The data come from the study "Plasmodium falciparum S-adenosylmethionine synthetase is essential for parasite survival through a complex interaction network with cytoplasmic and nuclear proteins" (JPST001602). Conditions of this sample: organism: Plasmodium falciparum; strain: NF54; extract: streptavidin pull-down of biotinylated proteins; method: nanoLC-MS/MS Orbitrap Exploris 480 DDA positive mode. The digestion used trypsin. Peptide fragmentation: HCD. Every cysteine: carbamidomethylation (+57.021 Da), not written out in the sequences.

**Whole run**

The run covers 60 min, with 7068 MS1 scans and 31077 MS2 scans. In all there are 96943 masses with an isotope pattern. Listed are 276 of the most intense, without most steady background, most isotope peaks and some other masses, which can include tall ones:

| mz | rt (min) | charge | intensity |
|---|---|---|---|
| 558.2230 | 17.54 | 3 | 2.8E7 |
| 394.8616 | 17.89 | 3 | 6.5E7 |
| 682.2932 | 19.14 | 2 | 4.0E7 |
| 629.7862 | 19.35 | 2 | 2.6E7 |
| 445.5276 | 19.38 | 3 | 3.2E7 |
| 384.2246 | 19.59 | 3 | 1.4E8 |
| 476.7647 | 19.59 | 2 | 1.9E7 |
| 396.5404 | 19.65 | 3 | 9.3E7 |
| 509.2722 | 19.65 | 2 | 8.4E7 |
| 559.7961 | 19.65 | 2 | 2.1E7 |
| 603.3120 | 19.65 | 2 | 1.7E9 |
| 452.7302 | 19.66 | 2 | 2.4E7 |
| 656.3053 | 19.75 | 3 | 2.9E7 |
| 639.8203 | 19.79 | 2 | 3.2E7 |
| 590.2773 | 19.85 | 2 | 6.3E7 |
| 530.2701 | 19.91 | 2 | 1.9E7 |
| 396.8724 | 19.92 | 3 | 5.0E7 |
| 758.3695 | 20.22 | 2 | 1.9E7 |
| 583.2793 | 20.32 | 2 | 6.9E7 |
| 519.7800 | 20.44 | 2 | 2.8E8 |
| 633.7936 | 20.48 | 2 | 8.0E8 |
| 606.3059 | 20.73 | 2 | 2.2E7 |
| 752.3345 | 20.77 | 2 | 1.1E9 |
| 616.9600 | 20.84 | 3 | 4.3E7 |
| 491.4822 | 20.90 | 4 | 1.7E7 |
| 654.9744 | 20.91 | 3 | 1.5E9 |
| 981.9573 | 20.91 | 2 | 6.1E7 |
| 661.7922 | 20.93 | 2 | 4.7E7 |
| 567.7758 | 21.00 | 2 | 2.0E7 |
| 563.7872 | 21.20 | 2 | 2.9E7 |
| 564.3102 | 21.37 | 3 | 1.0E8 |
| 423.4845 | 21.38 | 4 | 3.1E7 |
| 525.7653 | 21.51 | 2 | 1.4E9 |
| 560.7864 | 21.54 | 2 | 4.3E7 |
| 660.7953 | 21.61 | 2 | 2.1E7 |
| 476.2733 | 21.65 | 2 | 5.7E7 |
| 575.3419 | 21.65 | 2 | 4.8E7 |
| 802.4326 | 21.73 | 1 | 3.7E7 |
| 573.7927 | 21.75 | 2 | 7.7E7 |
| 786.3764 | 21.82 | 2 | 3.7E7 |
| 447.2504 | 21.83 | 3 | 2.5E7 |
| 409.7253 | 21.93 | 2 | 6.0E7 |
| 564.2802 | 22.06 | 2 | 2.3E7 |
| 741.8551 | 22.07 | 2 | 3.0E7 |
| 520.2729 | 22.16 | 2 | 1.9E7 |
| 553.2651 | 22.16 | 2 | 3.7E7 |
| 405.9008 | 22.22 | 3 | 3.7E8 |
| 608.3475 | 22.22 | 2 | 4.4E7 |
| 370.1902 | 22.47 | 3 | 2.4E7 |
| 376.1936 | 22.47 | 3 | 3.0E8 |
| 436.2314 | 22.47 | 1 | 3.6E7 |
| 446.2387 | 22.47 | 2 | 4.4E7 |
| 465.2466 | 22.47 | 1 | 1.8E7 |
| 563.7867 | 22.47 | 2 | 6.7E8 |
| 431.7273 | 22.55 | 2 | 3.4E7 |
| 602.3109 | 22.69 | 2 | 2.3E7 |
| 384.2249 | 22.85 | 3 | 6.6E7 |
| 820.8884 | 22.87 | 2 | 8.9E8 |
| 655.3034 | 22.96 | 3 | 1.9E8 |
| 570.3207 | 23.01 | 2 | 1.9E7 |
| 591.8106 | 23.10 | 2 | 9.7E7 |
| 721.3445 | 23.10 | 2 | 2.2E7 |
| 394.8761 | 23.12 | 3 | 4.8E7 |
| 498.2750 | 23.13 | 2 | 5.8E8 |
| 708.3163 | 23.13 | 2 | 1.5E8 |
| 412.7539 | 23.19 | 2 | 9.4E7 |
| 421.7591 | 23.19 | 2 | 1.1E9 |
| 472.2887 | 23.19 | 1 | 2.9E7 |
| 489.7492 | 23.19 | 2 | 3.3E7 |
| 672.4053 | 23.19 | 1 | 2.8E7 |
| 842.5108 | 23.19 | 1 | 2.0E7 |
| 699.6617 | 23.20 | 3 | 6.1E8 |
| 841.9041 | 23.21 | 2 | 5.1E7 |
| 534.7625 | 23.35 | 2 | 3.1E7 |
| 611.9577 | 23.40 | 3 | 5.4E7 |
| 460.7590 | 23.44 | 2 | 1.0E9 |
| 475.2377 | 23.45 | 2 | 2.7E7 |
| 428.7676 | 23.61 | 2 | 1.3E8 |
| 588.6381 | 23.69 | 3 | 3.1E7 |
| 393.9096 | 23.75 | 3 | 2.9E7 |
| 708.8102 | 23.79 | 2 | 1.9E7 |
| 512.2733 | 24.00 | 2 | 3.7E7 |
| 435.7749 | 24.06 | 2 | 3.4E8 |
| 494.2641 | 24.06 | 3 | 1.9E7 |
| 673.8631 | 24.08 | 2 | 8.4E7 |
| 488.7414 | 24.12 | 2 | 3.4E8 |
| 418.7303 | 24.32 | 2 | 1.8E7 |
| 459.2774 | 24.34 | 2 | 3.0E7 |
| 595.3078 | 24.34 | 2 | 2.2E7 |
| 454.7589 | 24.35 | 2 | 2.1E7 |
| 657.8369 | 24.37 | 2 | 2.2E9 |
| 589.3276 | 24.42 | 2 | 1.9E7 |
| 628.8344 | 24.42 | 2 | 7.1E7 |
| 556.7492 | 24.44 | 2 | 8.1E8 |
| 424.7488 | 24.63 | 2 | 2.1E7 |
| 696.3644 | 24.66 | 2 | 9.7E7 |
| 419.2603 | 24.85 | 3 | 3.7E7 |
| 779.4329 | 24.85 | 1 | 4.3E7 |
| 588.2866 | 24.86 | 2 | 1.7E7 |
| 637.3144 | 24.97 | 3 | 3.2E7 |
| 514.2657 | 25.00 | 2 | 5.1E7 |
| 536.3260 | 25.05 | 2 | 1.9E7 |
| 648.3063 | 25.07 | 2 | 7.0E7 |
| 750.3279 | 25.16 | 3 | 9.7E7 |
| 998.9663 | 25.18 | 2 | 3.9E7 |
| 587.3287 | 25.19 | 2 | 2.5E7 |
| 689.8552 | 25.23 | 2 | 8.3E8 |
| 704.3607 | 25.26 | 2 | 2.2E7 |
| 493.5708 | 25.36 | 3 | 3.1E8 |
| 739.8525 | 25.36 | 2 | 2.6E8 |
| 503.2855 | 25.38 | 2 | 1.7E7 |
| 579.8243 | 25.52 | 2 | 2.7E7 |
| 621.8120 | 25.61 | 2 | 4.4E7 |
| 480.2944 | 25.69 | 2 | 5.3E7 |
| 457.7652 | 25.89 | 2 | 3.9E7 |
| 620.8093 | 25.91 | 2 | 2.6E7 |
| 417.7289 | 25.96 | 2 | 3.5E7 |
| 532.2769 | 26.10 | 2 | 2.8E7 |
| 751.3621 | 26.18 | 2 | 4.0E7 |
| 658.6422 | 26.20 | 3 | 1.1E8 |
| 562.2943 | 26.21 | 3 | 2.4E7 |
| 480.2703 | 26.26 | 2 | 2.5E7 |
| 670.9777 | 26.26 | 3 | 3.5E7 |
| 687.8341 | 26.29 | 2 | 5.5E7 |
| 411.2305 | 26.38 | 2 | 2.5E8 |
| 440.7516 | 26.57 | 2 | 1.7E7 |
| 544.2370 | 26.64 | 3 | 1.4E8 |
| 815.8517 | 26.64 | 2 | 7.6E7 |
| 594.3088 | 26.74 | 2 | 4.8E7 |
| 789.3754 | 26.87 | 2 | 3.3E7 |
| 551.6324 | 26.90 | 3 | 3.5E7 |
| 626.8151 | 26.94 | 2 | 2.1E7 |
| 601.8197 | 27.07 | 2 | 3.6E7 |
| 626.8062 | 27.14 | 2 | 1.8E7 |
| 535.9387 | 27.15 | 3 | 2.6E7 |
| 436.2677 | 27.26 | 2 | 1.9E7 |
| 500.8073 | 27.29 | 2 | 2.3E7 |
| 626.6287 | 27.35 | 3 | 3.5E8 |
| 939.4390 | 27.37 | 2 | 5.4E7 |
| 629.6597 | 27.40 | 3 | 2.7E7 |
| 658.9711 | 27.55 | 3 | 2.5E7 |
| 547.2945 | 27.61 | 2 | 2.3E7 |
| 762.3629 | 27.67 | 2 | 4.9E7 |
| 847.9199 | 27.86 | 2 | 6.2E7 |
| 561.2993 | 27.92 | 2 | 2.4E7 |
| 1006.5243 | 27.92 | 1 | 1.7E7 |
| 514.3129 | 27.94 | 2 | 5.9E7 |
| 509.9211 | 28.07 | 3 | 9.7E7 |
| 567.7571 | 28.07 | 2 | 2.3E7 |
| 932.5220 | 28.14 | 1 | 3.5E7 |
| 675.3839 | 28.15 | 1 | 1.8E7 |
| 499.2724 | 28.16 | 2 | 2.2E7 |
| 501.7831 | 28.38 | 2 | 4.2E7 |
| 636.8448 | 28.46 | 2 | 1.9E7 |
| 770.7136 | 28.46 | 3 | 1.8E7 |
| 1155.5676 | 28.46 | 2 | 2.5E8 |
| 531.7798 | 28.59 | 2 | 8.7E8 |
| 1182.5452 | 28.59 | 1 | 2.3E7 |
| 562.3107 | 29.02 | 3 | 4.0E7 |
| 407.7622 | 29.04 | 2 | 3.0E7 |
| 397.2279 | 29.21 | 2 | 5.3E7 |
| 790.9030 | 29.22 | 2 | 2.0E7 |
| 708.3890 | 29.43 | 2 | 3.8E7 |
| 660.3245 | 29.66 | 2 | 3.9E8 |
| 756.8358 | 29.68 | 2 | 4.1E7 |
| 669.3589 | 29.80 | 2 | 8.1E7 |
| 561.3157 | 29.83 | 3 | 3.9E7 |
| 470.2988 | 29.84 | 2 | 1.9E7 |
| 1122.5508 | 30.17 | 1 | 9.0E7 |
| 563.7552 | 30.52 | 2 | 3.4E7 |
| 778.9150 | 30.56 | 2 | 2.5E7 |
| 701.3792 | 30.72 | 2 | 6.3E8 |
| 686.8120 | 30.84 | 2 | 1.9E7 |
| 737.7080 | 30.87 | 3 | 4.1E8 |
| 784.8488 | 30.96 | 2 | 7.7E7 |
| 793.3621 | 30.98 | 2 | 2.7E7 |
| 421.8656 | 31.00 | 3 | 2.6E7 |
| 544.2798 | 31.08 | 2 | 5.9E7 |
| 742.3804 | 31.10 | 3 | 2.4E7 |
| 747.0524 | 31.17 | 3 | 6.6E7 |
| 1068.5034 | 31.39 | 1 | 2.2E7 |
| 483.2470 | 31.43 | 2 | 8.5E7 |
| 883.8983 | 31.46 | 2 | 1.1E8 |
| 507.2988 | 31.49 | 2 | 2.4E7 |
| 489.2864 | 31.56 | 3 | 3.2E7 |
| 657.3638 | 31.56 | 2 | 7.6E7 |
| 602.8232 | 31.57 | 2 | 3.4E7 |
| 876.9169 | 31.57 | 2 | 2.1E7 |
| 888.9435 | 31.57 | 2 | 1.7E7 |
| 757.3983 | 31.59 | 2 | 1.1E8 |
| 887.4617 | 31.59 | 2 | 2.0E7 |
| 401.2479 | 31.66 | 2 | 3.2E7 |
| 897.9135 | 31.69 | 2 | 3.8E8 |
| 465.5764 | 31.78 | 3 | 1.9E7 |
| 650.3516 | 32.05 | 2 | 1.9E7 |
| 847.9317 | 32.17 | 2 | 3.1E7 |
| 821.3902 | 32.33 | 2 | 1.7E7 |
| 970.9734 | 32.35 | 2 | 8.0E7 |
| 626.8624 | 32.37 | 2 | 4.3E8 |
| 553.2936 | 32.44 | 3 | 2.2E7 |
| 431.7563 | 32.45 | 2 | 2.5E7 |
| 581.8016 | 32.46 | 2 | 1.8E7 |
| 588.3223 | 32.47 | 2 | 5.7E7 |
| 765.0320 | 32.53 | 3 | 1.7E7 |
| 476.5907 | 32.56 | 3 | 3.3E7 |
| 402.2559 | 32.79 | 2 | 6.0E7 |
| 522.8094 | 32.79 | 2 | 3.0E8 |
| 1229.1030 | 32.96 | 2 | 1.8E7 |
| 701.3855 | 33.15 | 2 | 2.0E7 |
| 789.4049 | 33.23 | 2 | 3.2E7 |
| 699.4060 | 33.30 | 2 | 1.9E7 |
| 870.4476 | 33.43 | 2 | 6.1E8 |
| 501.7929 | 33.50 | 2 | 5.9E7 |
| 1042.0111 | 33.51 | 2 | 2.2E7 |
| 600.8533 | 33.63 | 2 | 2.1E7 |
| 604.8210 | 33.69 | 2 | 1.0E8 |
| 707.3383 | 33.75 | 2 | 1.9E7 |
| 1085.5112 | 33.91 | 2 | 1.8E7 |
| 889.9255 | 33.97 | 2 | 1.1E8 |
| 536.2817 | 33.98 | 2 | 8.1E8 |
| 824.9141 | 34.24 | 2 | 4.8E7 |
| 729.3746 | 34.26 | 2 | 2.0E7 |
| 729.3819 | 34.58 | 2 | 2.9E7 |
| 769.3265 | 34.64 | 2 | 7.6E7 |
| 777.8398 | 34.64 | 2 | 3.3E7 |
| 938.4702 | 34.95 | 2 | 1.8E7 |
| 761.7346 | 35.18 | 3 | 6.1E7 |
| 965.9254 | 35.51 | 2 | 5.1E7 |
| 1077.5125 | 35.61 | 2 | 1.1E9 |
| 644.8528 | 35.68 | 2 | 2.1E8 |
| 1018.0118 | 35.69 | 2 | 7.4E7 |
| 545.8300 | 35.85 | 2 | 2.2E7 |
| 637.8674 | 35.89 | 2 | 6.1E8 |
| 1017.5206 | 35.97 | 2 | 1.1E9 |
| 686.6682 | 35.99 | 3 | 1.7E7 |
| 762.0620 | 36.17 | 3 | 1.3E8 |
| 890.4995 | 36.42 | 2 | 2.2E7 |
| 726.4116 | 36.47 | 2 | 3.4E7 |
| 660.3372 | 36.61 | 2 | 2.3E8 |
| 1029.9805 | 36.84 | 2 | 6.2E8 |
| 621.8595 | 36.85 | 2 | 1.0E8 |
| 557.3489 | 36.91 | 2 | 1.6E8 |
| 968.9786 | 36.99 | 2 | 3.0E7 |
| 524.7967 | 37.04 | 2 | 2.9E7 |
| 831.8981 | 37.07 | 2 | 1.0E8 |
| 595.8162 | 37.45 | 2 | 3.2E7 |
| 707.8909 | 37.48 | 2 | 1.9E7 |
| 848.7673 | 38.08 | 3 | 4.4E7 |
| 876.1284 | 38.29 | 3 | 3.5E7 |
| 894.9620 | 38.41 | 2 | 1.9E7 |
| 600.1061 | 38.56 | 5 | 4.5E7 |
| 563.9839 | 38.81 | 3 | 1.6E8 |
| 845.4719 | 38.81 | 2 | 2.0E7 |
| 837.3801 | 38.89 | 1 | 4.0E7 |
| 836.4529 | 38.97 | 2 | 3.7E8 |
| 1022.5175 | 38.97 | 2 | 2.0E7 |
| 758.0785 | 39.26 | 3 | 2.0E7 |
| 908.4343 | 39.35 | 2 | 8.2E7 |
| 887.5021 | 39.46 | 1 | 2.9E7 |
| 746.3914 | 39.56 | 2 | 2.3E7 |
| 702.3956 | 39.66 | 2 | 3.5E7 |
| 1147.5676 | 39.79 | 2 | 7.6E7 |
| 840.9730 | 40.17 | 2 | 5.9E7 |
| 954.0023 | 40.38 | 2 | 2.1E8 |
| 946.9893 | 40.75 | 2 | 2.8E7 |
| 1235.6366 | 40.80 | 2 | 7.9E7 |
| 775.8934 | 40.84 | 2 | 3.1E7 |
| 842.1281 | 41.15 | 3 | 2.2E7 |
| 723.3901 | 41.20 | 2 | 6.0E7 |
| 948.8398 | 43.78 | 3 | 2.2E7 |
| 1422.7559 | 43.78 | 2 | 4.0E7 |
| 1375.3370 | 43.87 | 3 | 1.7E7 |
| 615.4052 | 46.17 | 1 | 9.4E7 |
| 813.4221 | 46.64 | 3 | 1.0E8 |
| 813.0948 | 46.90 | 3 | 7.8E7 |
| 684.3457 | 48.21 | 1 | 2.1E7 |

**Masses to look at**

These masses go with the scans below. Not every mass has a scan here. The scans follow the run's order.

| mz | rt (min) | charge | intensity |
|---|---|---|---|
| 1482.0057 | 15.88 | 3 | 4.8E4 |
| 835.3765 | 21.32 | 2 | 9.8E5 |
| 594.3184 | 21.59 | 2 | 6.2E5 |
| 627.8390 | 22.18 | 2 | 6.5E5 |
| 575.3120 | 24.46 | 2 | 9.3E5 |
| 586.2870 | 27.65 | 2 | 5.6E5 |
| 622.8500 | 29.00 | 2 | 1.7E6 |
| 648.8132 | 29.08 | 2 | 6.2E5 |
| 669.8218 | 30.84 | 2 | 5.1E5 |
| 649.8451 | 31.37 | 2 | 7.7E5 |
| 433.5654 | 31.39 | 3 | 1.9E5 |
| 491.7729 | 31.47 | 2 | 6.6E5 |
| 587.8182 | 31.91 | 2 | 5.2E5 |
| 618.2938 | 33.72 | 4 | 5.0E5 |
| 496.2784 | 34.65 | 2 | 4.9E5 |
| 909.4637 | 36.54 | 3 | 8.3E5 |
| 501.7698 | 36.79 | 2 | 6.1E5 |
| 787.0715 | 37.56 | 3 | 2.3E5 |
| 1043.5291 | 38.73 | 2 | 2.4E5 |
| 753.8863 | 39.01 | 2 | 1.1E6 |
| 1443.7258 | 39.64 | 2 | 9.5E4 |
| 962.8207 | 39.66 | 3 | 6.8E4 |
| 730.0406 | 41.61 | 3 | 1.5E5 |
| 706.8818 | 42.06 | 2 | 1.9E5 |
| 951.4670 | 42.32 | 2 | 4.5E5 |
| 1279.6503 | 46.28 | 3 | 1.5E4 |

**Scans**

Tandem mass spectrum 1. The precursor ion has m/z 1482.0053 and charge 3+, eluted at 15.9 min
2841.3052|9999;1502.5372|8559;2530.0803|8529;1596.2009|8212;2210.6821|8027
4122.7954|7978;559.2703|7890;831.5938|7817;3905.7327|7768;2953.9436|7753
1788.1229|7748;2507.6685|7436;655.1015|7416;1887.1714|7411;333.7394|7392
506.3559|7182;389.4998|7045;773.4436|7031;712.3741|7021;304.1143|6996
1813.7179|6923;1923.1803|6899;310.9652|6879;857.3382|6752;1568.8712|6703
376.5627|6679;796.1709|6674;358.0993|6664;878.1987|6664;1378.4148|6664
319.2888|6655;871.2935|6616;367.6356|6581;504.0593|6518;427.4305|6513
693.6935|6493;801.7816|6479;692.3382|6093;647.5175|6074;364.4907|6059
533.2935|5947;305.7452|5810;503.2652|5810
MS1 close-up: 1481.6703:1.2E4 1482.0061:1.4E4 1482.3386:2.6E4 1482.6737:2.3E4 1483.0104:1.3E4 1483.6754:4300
Peptide matches: unassigned

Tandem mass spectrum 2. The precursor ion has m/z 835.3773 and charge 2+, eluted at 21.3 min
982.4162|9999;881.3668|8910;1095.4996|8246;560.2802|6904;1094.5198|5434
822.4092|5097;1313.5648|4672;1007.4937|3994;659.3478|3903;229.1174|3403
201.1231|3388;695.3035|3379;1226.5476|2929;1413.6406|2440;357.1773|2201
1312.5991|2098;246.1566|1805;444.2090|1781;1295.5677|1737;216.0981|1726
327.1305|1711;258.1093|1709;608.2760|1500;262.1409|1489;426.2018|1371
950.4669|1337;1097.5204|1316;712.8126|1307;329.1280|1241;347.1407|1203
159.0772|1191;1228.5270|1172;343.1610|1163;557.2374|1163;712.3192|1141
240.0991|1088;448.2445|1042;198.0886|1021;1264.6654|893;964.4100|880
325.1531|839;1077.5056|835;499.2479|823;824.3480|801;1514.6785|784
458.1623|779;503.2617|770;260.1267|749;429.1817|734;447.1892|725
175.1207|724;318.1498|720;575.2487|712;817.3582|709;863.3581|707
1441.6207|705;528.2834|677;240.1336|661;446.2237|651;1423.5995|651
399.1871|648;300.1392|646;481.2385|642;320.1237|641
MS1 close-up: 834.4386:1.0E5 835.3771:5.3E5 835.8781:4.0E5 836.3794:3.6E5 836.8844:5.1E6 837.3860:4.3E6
Peptide matches:
#1 VEQSMLTGESCSVDK (prob. 0.99)
Marked peaks: y9+ (982.4162), y8+ (881.3668), y10+ (1095.4996), y12+ (1313.5648), b2+ (229.1174), a2+ (201.1231), y6+ (695.3035), y11+ (1226.5476), b3+ (357.1773), b4+ (444.2090), y12-H2O+ (1295.5677), internal QS (216.0981), internal EQ (258.1093), y5+ (608.2760), y2+ (262.1409), b4-H2O+ (426.2018), y13-NH3++ (712.8126), internal QSM-H2O (329.1280), internal QSM (347.1407), internal TG (159.0772), b5-H2O+ (557.2374), y13-H2O++ (712.3192), internal EQ-H2O (240.0991), y4+ (448.2445), internal QS-H2O (198.0886), y9-H2O+ (964.4100), y7+ (824.3480), b5+ (575.2487), y8-H2O+ (863.3581), y13+ (1441.6207)

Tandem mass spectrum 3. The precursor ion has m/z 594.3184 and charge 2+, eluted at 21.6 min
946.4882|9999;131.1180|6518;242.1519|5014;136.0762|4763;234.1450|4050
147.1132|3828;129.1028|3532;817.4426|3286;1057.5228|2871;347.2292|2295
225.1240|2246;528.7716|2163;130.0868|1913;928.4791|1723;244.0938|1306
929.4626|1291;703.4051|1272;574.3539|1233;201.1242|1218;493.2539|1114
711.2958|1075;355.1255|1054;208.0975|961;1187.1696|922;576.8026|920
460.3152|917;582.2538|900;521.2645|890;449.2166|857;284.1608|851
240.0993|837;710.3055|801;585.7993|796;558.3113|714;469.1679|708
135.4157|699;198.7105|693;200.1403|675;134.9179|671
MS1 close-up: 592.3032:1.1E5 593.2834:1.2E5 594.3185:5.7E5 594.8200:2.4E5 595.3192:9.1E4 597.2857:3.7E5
Peptide matches:
#1 LQENENLLSK (prob. 0.99)
Marked peaks: y8+ (946.4882), b2+ (242.1519), y2+ (234.1450), y1+ (147.1132), y1-H2O+ (129.1028), y7+ (817.4426), y9-NH3+ (1057.5228), y3+ (347.2292), b2-NH3+ (225.1240), y9-H2O++ (528.7716), y1-NH3+ (130.0868), y8-H2O+ (928.4791), internal EN (244.0938), y8-NH3+ (929.4626), y6+ (703.4051), y5+ (574.3539), internal LS (201.1242), b6-NH3+ (711.2958), y4+ (460.3152), b6-H2O+ (710.3055), prec-NH3++ (585.7993)

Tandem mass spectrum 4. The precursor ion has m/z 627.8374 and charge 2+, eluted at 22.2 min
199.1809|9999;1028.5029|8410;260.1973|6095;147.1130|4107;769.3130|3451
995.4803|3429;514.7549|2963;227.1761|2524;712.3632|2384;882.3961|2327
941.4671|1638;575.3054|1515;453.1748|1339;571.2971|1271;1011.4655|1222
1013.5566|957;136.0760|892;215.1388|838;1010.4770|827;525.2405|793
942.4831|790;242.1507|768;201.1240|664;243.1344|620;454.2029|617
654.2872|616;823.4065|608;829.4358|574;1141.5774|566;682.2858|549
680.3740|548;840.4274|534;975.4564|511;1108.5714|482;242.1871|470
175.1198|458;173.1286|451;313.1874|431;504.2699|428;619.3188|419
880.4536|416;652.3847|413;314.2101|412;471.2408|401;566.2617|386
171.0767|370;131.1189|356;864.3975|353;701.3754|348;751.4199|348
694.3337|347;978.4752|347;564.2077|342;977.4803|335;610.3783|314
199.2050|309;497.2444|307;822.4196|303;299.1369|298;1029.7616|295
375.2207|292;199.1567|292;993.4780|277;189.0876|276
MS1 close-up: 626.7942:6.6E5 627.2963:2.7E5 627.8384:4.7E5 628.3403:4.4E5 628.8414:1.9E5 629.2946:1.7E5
Peptide matches:
#1 LISTQHAEDIK (prob. 0.99)
Marked peaks: a2+ (199.1809), y9+ (1028.5029), y2+ (260.1973), y1+ (147.1130), b9+ (995.4803), y9++ (514.7549), b2+ (227.1761), y6+ (712.3632), y8+ (941.4671), y5+ (575.3054), internal HAED (453.1748), y10++ (571.2971), internal IS (201.1240), internal STQH (454.2029), y10+ (1141.5774), b6+ (680.3740), y7+ (840.4274), b10+ (1108.5714), y2-H2O+ (242.1871), internal IS-CO (173.1286), y4+ (504.2699), b8+ (880.4536), b3+ (314.2101), y8++ (471.2408), internal ST-H2O (171.0767), y7-H2O+ (822.4196), y3+ (375.2207), internal ST (189.0876)

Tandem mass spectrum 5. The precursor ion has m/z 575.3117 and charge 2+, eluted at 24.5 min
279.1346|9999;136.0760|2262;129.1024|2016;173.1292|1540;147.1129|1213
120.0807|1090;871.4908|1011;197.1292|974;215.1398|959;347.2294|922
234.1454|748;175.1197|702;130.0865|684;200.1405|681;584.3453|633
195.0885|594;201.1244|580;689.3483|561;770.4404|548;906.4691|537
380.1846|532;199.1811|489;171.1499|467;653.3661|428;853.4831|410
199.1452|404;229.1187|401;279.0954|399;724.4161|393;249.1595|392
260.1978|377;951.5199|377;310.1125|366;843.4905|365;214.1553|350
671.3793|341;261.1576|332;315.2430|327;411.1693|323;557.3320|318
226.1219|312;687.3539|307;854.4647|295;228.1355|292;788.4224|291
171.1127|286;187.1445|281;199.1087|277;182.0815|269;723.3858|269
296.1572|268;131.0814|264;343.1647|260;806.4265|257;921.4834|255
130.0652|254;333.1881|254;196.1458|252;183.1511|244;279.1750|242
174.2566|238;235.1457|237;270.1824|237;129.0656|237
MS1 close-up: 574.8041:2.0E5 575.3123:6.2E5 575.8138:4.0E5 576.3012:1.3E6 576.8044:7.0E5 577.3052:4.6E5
Peptide matches:
#1 KIENVSVTPY (prob. 0.99)
Marked peaks: y2+ (279.1346), immonium Y (136.0760), internal VT-CO (173.1292), b8+ (871.4908), b5+ (584.3453), internal VT (201.1244), b7+ (770.4404), y3+ (380.1846), b6-H2O+ (653.3661), b8-H2O+ (853.4831), b9-NH3+ (951.5199), a8+ (843.4905), b6+ (671.3793), b8-NH3+ (854.4647), internal TP-CO (171.1127), internal TP (199.1087), y1+ (182.0815), internal ENV (343.1647)

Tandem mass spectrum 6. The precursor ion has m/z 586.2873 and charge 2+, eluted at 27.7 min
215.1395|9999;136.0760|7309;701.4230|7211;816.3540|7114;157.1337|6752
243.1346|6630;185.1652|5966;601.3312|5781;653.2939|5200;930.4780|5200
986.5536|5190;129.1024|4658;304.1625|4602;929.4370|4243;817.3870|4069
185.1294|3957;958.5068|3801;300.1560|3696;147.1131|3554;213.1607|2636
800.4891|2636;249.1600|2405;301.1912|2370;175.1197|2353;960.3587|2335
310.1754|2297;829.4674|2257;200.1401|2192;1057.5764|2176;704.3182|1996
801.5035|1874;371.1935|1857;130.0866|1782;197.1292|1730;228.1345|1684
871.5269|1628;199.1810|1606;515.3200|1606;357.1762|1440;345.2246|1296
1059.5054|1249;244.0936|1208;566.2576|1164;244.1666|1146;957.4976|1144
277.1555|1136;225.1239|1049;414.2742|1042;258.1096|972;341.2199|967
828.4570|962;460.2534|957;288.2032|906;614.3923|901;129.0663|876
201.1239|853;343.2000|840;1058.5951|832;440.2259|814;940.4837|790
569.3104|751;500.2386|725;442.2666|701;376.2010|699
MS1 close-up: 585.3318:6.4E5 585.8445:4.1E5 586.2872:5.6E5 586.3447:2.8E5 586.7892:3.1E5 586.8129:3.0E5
Peptide matches:
#1 EIIYSFDER (prob. 0.99)
Marked peaks: a2+ (215.1395), immonium Y (136.0760), y6+ (816.3540), b2+ (243.1346), y5+ (653.2939), y2+ (304.1625), y7+ (929.4370), y1+ (175.1197), y4+ (566.2576), b2-H2O+ (225.1239)
Apparently also in the isolation window: LADAVSVTLGPK/2 at m/z 585.84, with y1+ (147.1131), b2+ (185.1294), y2+ (244.1666), b3+ (300.1560), b4+ (371.1935), y4+ (414.2742), y5+ (515.3200), y6+ (614.3923), y7+ (701.4230), y8+ (800.4891), y9+ (871.5269), y10+ (986.5536)

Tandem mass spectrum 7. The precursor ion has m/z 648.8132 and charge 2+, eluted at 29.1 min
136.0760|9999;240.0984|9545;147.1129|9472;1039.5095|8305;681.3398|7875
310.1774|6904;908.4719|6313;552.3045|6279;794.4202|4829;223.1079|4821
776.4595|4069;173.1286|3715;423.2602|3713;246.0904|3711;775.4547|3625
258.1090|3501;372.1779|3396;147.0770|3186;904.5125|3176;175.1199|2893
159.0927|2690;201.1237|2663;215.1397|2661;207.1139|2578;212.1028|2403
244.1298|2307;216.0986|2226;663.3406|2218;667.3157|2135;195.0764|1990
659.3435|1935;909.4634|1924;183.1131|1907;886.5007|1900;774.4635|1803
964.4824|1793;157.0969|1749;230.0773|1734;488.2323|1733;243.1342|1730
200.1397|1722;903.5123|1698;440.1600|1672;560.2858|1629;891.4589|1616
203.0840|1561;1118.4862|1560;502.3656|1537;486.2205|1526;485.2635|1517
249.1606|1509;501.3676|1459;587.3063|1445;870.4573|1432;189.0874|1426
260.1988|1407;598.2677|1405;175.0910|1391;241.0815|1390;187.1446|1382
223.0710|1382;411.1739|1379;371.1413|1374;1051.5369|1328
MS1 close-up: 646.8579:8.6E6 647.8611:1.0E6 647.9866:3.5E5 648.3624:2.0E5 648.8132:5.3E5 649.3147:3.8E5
Peptide matches:
#1 EQMNLEELYK (prob. 0.99)
Marked peaks: immonium Y (136.0760), b2-H2O+ (240.0984), y1+ (147.1129), y8+ (1039.5095), y5+ (681.3398), y2+ (310.1774), y7+ (908.4719), y4+ (552.3045), y6+ (794.4202), y3+ (423.2602), internal MN (246.0904), b2+ (258.1090), internal LEE (372.1779), internal LE-CO (215.1397), y5-H2O+ (663.3406), internal LE (243.1342), y7-NH3+ (891.4589), internal NLEE (486.2205), internal LEEL (485.2635), b5-H2O+ (598.2677), b2-NH3+ (241.0815), b3-H2O+ (371.1413)

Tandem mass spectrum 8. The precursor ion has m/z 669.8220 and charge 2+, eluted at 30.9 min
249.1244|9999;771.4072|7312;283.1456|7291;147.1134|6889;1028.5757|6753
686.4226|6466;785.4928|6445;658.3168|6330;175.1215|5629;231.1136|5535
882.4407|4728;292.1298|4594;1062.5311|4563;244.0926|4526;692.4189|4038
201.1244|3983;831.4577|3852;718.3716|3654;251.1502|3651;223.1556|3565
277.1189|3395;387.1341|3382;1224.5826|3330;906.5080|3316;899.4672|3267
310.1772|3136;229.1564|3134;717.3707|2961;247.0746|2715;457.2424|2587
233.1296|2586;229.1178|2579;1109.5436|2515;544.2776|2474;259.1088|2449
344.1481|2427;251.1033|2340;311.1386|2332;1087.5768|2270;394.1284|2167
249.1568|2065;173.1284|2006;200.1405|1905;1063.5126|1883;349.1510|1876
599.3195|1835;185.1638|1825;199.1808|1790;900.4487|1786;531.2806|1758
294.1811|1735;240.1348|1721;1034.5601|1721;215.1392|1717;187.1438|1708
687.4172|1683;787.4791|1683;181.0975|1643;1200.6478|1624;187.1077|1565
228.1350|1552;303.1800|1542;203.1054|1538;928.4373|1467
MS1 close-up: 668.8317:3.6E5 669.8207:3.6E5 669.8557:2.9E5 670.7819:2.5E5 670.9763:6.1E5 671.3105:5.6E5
Peptide matches:
#1 EFYQINSFYK (prob. 0.99)
Marked peaks: a2+ (249.1244), y6+ (771.4072), y1+ (147.1134), y5+ (658.3168), y7-NH3+ (882.4407), y8+ (1062.5311), b2+ (277.1189), y7+ (899.4672), y2+ (310.1772), y3+ (457.2424), y4+ (544.2776), b2-H2O+ (259.1088), internal NSF (349.1510)

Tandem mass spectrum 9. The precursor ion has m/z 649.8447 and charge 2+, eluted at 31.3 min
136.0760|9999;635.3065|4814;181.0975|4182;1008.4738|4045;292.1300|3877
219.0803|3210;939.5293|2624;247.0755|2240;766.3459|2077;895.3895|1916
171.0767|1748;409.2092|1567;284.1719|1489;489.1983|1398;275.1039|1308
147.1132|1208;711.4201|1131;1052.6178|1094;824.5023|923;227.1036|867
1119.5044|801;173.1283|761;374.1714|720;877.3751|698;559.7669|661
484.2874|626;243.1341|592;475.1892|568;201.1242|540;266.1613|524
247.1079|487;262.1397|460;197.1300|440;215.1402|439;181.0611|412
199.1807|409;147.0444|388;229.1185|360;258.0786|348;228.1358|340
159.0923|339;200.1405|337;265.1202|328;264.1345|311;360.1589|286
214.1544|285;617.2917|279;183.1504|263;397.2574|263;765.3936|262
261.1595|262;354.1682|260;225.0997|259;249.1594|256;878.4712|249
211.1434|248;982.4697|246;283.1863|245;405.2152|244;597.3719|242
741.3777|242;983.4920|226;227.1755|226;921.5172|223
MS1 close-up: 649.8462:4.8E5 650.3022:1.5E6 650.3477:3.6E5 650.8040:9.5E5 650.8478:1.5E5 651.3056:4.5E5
Peptide matches:
#1 DMIDINLSIHK (prob. 0.99)
Marked peaks: a2+ (219.0803), y8+ (939.5293), b2+ (247.0755), y2+ (284.1719), y1+ (147.1132), y6+ (711.4201), y9+ (1052.6178), y7+ (824.5023), y4+ (484.2874), b4+ (475.1892), y2-H2O+ (266.1613), b3+ (360.1589), y3+ (397.2574), y5+ (597.3719), y8-H2O+ (921.5172)

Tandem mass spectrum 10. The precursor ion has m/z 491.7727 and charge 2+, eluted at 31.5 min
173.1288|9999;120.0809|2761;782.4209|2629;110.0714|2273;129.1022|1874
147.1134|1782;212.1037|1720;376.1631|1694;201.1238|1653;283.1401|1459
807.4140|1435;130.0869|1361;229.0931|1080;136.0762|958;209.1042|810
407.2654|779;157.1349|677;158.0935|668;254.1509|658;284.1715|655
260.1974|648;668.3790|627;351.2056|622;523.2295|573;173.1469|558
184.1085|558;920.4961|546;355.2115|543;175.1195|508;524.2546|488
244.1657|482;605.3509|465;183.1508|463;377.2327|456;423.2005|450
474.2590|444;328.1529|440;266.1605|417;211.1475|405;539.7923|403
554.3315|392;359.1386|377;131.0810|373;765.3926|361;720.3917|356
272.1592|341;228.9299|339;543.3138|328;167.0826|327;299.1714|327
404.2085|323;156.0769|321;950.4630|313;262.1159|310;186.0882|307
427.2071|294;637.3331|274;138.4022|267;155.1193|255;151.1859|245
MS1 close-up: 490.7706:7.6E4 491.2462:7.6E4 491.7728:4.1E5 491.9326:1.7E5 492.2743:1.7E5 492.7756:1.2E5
Peptide matches:
#1 SINNFFIK (prob. 0.99)
Marked peaks: a2+ (173.1288), immonium F (120.0809), y6+ (782.4209), y1-H2O+ (129.1022), y1+ (147.1134), internal NNF (376.1631), b2+ (201.1238), y1-NH3+ (130.0869), internal NN (229.0931), y3+ (407.2654), y2+ (260.1974), y5+ (668.3790), internal NNFF (523.2295), y4+ (554.3315), y6-NH3+ (765.3926)

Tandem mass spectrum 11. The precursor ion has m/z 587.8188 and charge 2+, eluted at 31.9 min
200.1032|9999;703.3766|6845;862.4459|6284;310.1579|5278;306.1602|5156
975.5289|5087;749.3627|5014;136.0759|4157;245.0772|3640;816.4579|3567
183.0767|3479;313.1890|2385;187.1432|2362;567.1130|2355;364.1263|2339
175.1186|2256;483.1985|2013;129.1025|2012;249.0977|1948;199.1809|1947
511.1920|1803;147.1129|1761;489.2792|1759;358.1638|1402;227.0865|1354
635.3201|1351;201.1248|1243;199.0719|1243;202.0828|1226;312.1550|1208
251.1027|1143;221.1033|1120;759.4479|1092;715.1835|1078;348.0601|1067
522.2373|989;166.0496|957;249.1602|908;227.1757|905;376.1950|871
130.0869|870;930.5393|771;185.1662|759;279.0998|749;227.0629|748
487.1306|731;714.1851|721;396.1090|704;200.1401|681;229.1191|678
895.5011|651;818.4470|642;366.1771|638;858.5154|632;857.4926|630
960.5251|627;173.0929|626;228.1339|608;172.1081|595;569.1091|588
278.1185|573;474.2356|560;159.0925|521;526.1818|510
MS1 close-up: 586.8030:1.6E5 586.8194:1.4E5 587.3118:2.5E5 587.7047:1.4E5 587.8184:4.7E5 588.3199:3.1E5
Peptide matches:
#1 AQLLNLTDMR (prob. 0.99)
Marked peaks: b2+ (200.1032), y7+ (862.4459), y2+ (306.1602), y8+ (975.5289), y6+ (749.3627), b2-NH3+ (183.0767), b3+ (313.1890), y1+ (175.1186), y5+ (635.3201), y4+ (522.2373), y6-H2O++ (366.1771), a2+ (172.1081)

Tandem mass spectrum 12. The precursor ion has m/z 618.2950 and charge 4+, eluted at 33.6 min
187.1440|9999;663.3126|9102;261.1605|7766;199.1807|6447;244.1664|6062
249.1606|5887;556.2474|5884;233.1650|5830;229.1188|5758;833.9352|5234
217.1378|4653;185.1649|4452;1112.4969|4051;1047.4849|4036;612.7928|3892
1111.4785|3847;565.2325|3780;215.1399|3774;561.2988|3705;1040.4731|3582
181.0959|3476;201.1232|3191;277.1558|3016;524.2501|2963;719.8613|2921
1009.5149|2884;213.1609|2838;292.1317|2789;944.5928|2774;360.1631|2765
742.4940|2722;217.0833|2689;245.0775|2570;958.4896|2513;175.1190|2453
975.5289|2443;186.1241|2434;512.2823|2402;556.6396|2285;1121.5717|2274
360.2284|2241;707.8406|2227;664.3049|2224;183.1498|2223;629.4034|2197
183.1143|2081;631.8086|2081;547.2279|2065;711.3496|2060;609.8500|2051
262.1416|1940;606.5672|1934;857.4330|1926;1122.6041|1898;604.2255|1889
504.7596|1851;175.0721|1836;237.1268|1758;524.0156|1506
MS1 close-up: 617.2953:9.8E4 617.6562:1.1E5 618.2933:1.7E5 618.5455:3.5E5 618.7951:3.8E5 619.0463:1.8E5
Peptide matches:
#1 IDMIDESEVLTIADEM[Oxidation]HHIDK (prob. 0.90)
Marked peaks: y11++ (663.3126), y9++ (556.2474), b2+ (229.1188), y19-H2O++ (1112.4969), y18-NH3++ (1047.4849), y10++ (612.7928), y9+ (1111.4785), a2+ (201.1232), y9-CH4SO++ (524.2501), y12++ (719.8613), b3+ (360.1631), y4+ (512.2823), y12-NH3++ (711.3496), y2+ (262.1416)

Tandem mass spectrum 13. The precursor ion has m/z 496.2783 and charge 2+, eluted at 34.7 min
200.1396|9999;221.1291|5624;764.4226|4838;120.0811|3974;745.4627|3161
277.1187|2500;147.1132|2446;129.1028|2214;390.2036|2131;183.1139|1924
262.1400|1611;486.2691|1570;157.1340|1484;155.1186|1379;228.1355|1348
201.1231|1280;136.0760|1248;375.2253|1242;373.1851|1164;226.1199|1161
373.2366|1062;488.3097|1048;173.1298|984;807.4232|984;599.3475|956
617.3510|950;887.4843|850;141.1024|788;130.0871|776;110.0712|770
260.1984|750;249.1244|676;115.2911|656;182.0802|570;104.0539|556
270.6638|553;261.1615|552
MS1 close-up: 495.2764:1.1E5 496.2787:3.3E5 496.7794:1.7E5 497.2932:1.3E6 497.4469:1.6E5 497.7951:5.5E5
Peptide matches:
#1 NIFEIIDK (prob. 0.99)
Marked peaks: a2+ (200.1396), y6+ (764.4226), immonium F (120.0811), internal FE (277.1187), y1+ (147.1132), y1-H2O+ (129.1028), internal IFE (390.2036), y2+ (262.1400), b2+ (228.1355), y3+ (375.2253), y4+ (488.3097), y5-H2O+ (599.3475), y5+ (617.3510), y1-NH3+ (130.0871), internal FE-CO (249.1244), internal IF (261.1615)

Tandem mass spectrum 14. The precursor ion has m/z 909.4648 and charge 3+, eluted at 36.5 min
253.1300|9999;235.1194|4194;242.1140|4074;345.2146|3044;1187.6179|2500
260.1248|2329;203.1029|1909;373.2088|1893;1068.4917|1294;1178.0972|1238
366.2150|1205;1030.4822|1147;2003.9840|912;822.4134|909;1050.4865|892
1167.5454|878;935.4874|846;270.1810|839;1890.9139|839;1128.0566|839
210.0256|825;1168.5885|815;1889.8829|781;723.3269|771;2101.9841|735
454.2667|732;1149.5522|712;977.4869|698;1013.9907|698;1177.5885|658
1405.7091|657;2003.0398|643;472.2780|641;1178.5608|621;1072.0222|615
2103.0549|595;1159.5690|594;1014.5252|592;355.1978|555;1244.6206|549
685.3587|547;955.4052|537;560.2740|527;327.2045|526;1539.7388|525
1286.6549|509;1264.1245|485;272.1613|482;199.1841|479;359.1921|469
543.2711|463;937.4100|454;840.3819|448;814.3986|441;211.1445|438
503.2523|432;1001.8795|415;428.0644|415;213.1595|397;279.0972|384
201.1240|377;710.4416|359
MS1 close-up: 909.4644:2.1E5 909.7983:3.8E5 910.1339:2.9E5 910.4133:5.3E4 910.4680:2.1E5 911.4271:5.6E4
Peptide matches:
#1 TTGIVLDSGDGVSHTVPIYEGYVLPH (prob. 0.90)
Marked peaks: y2+ (253.1300), y2-H2O+ (235.1194), b3-H2O+ (242.1140), a4+ (345.2146), y10+ (1187.6179), b3+ (260.1248), b2+ (203.1029), b4+ (373.2088), y22++ 13C (1178.0972), y3+ (366.2150), internal GIV (270.1810), y21++ (1128.0566), y22-H2O++ (1168.5885), b5-H2O+ (454.2667), y8+ (977.4869), y19++ (1013.9907), y22++ (1177.5885), b5+ (472.2780), b4-H2O+ (355.1978), y6+ (685.3587), internal PIYEG (560.2740), internal TGI (272.1613), internal PI (211.1445), internal PIYE (503.2523), internal IV (213.1595), internal TV (201.1240)

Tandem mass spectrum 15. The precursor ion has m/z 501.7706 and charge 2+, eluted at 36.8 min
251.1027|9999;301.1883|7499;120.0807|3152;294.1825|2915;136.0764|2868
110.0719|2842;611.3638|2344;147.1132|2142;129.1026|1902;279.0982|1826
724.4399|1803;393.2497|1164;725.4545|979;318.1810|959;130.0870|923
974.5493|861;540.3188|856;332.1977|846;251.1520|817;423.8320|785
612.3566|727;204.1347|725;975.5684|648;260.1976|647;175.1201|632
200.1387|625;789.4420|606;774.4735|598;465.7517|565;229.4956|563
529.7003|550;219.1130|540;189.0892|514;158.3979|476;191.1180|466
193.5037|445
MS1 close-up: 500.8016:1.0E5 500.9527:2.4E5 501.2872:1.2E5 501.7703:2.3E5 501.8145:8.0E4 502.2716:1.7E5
Peptide matches:
#1 DYIAFVFK (prob. 0.99)
Marked peaks: a2+ (251.1027), immonium F (120.0807), y2+ (294.1825), immonium Y (136.0764), y1+ (147.1132), y1-H2O+ (129.1026), b2+ (279.0982), y6+ (724.4399), y3+ (393.2497), internal AFV (318.1810), y1-NH3+ (130.0870), y4+ (540.3188), internal IAF (332.1977), internal AF (219.1130), internal AF-CO (191.1180)

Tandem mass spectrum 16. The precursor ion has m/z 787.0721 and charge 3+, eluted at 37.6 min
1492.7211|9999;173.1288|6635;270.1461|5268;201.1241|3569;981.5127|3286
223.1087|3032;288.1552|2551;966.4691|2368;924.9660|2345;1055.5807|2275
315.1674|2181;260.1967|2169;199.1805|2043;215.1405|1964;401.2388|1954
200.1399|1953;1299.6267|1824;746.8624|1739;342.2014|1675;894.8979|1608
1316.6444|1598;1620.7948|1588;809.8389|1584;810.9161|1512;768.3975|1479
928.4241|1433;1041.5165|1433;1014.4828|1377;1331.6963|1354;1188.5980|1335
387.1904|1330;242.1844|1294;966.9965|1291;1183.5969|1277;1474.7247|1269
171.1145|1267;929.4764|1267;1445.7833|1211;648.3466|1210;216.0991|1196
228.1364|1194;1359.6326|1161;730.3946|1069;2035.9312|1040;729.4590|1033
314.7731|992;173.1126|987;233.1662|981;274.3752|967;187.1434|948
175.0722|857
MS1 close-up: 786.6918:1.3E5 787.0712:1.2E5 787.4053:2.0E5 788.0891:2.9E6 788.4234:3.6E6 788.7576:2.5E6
Peptide matches:
#1 SLNISGPFNIQFICHQNEIK (prob. 0.90)
Marked peaks: a2+ (173.1288), b2+ (201.1241), y16++ (966.4691), b3+ (315.1674), y2+ (260.1967), y10-NH3+ (1299.6267), y10+ (1316.6444), y6+ (768.3975), y7+ (928.4241), y8+ (1041.5165), y9+ (1188.5980), y2-H2O+ (242.1844)

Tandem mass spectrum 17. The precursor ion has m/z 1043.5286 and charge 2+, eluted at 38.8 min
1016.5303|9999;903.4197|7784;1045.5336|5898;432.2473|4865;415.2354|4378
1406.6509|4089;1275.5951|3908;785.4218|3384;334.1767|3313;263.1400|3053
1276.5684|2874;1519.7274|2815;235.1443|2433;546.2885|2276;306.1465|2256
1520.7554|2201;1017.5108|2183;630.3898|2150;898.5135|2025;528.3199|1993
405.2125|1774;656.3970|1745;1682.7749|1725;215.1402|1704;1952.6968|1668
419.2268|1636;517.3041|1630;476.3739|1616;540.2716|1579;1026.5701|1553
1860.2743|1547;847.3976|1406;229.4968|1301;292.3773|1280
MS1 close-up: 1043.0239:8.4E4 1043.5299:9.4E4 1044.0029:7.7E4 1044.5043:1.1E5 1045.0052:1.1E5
Peptide matches: not identified

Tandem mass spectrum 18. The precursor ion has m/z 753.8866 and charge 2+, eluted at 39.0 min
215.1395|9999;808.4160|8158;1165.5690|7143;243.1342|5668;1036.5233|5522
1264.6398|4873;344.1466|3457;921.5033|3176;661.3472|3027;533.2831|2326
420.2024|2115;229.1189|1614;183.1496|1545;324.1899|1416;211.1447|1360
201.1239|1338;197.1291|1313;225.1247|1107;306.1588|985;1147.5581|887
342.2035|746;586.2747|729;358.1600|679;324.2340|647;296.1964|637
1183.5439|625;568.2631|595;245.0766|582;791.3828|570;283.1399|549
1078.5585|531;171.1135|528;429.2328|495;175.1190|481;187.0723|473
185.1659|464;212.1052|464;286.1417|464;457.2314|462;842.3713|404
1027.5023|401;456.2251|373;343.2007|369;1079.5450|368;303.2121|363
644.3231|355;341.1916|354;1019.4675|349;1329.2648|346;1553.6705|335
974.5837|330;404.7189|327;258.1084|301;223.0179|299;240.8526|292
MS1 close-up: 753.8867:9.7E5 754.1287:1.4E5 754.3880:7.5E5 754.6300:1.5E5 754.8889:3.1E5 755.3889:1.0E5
Peptide matches:
#1 EIVEDIFQLNMR (prob. 0.99)
Marked peaks: a2+ (215.1395), y6+ (808.4160), y9+ (1165.5690), b2+ (243.1342), y8+ (1036.5233), y10+ (1264.6398), internal VED (344.1466), y7+ (921.5033), y5+ (661.3472), y4+ (533.2831), y3+ (420.2024), internal VE (229.1189), b3-H2O+ (324.1899), internal VE-CO (201.1239), b2-H2O+ (225.1247), y2+ (306.1588), y9-H2O+ (1147.5581), b3+ (342.2035), b5+ (586.2747), internal EDI (358.1600), b5-H2O+ (568.2631), internal ED (245.0766), y6-NH3+ (791.3828), y1+ (175.1190), internal IVED (457.2314), y5-NH3+ (644.3231)

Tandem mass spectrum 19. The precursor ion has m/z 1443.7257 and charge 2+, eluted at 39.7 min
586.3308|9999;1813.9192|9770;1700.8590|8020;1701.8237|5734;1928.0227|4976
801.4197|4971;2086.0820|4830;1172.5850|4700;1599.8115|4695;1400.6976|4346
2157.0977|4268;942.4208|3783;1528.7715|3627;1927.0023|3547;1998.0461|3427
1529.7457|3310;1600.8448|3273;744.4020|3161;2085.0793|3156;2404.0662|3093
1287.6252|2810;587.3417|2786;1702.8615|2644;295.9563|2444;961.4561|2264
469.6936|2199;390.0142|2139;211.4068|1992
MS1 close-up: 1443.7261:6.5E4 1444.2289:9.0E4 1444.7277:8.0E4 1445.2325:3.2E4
Peptide matches:
#1 STQDEVAASAILTAQLDEELGGTPVQSR (prob. 0.90)
Marked peaks: y5+ (586.3308), y17+ (1813.9192), y16+ (1700.8590), y8+ (801.4197), y20+ 13C (2086.0820), y11+ (1172.5850), b16+ (1599.8115), y13+ (1400.6976), b10-H2O+ (942.4208), y14+ (1528.7715), y18+ (1927.0023), y19+ (1998.0461), y7+ (744.4020), y20+ (2085.0793), b13+ (1287.6252)

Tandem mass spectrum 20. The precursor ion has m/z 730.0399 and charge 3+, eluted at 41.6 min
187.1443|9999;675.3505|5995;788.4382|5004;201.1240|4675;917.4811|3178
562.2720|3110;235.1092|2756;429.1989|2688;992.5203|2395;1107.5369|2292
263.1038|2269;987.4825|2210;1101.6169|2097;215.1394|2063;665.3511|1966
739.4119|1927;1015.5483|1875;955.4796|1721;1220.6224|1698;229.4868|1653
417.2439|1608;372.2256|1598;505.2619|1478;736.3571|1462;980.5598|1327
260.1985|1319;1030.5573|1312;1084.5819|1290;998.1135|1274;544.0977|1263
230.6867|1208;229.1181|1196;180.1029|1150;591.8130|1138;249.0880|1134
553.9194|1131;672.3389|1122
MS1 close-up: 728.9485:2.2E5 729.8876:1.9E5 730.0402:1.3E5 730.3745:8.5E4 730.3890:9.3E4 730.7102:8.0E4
Peptide matches:
#1 TLM[Oxidation]ELLNHLDGFEELGNVK (prob. 0.90)
Marked peaks: a2+ (187.1443), y8-H2O+ (917.4811), internal EELG (429.1989), y9+ (992.5203), y10+ (1107.5369), y17++ (987.4825), b2+ (215.1394), y11+ (1220.6224), y4+ (417.2439), y13++ (736.3571)

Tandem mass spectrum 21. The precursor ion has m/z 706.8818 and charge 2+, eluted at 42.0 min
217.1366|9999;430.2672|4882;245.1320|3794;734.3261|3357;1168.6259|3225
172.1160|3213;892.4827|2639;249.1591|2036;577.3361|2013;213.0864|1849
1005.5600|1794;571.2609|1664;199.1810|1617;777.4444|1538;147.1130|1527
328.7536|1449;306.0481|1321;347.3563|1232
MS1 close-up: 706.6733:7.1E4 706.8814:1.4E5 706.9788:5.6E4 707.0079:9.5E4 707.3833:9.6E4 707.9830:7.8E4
Peptide matches:
#1 MIYLDSLFPSVK (prob. 0.99)
Marked peaks: a2+ (217.1366), y4+ (430.2672), b2+ (245.1320), y10+ (1168.6259), y8+ (892.4827), y5+ (577.3361), y9+ (1005.5600), y7+ (777.4444), y1+ (147.1130)

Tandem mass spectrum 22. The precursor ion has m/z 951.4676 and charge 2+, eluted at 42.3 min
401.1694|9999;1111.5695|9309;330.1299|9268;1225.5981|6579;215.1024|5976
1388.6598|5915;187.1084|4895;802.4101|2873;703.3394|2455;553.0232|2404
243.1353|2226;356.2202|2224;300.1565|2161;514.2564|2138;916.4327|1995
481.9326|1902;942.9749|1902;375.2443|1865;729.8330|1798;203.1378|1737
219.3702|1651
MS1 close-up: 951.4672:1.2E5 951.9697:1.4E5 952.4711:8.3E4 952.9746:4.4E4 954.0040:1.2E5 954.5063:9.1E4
Peptide matches:
#1 DVDALYNPLSEFEVYK (prob. 0.90)
Marked peaks: b4+ (401.1694), y9+ (1111.5695), b3+ (330.1299), y10+ (1225.5981), b2+ (215.1024), y11+ (1388.6598), a2+ (187.1084), internal DAL (300.1565), b5+ (514.2564)

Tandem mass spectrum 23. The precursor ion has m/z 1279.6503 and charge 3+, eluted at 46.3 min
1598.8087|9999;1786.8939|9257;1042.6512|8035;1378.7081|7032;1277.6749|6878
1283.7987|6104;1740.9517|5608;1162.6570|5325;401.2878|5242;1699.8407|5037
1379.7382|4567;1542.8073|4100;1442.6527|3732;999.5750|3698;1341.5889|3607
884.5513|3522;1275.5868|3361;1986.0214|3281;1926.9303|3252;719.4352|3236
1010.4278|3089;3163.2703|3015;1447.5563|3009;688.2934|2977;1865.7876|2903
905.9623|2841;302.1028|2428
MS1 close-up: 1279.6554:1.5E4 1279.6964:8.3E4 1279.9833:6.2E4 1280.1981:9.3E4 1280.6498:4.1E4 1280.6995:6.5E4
Peptide matches:
#1 SYSIGIANPISLNVNSYGTVSTGYTDYDLEQIILR (prob. 0.90)
Marked peaks: y13+ (1598.8087), y15+ (1786.8939), y11+ (1378.7081), y10+ (1277.6749), y9+ (1162.6570), y3+ (401.2878), y14+ (1699.8407), y8+ (999.5750), y7+ (884.5513)

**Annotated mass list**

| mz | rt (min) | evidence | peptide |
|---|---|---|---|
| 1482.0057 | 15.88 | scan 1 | unknown |
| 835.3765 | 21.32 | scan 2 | VEQSMLTGESCSVDK |
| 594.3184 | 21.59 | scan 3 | LQENENLLSK |
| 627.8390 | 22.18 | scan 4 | LISTQHAEDIK |
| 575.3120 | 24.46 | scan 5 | KIENVSVTPY |
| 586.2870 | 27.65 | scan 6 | EIIYSFDER |
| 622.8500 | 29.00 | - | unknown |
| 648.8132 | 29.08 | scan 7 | EQMNLEELYK |
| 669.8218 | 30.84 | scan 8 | EFYQINSFYK |
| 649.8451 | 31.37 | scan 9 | DMIDINLSIHK |
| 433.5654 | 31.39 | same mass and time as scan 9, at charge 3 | DMIDINLSIHK |
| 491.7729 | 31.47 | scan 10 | SINNFFIK |
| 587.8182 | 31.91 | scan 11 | AQLLNLTDMR |
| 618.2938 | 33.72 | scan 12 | IDMIDESEVLTIADEM[Oxidation]HHIDK |
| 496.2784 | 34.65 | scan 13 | NIFEIIDK |
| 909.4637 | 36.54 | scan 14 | TTGIVLDSGDGVSHTVPIYEGYVLPH |
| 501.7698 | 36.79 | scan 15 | DYIAFVFK |
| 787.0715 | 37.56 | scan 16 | SLNISGPFNIQFICHQNEIK |
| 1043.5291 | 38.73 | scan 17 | unknown |
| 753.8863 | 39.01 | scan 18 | EIVEDIFQLNMR |
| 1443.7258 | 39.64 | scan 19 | STQDEVAASAILTAQLDEELGGTPVQSR |
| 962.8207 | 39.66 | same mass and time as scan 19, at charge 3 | STQDEVAASAILTAQLDEELGGTPVQSR |
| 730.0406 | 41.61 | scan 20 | TLM[Oxidation]ELLNHLDGFEELGNVK |
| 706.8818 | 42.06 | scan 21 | MIYLDSLFPSVK |
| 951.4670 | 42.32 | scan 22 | DVDALYNPLSEFEVYK |
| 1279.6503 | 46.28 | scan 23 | SYSIGIANPISLNVNSYGTVSTGYTDYDLEQIILR |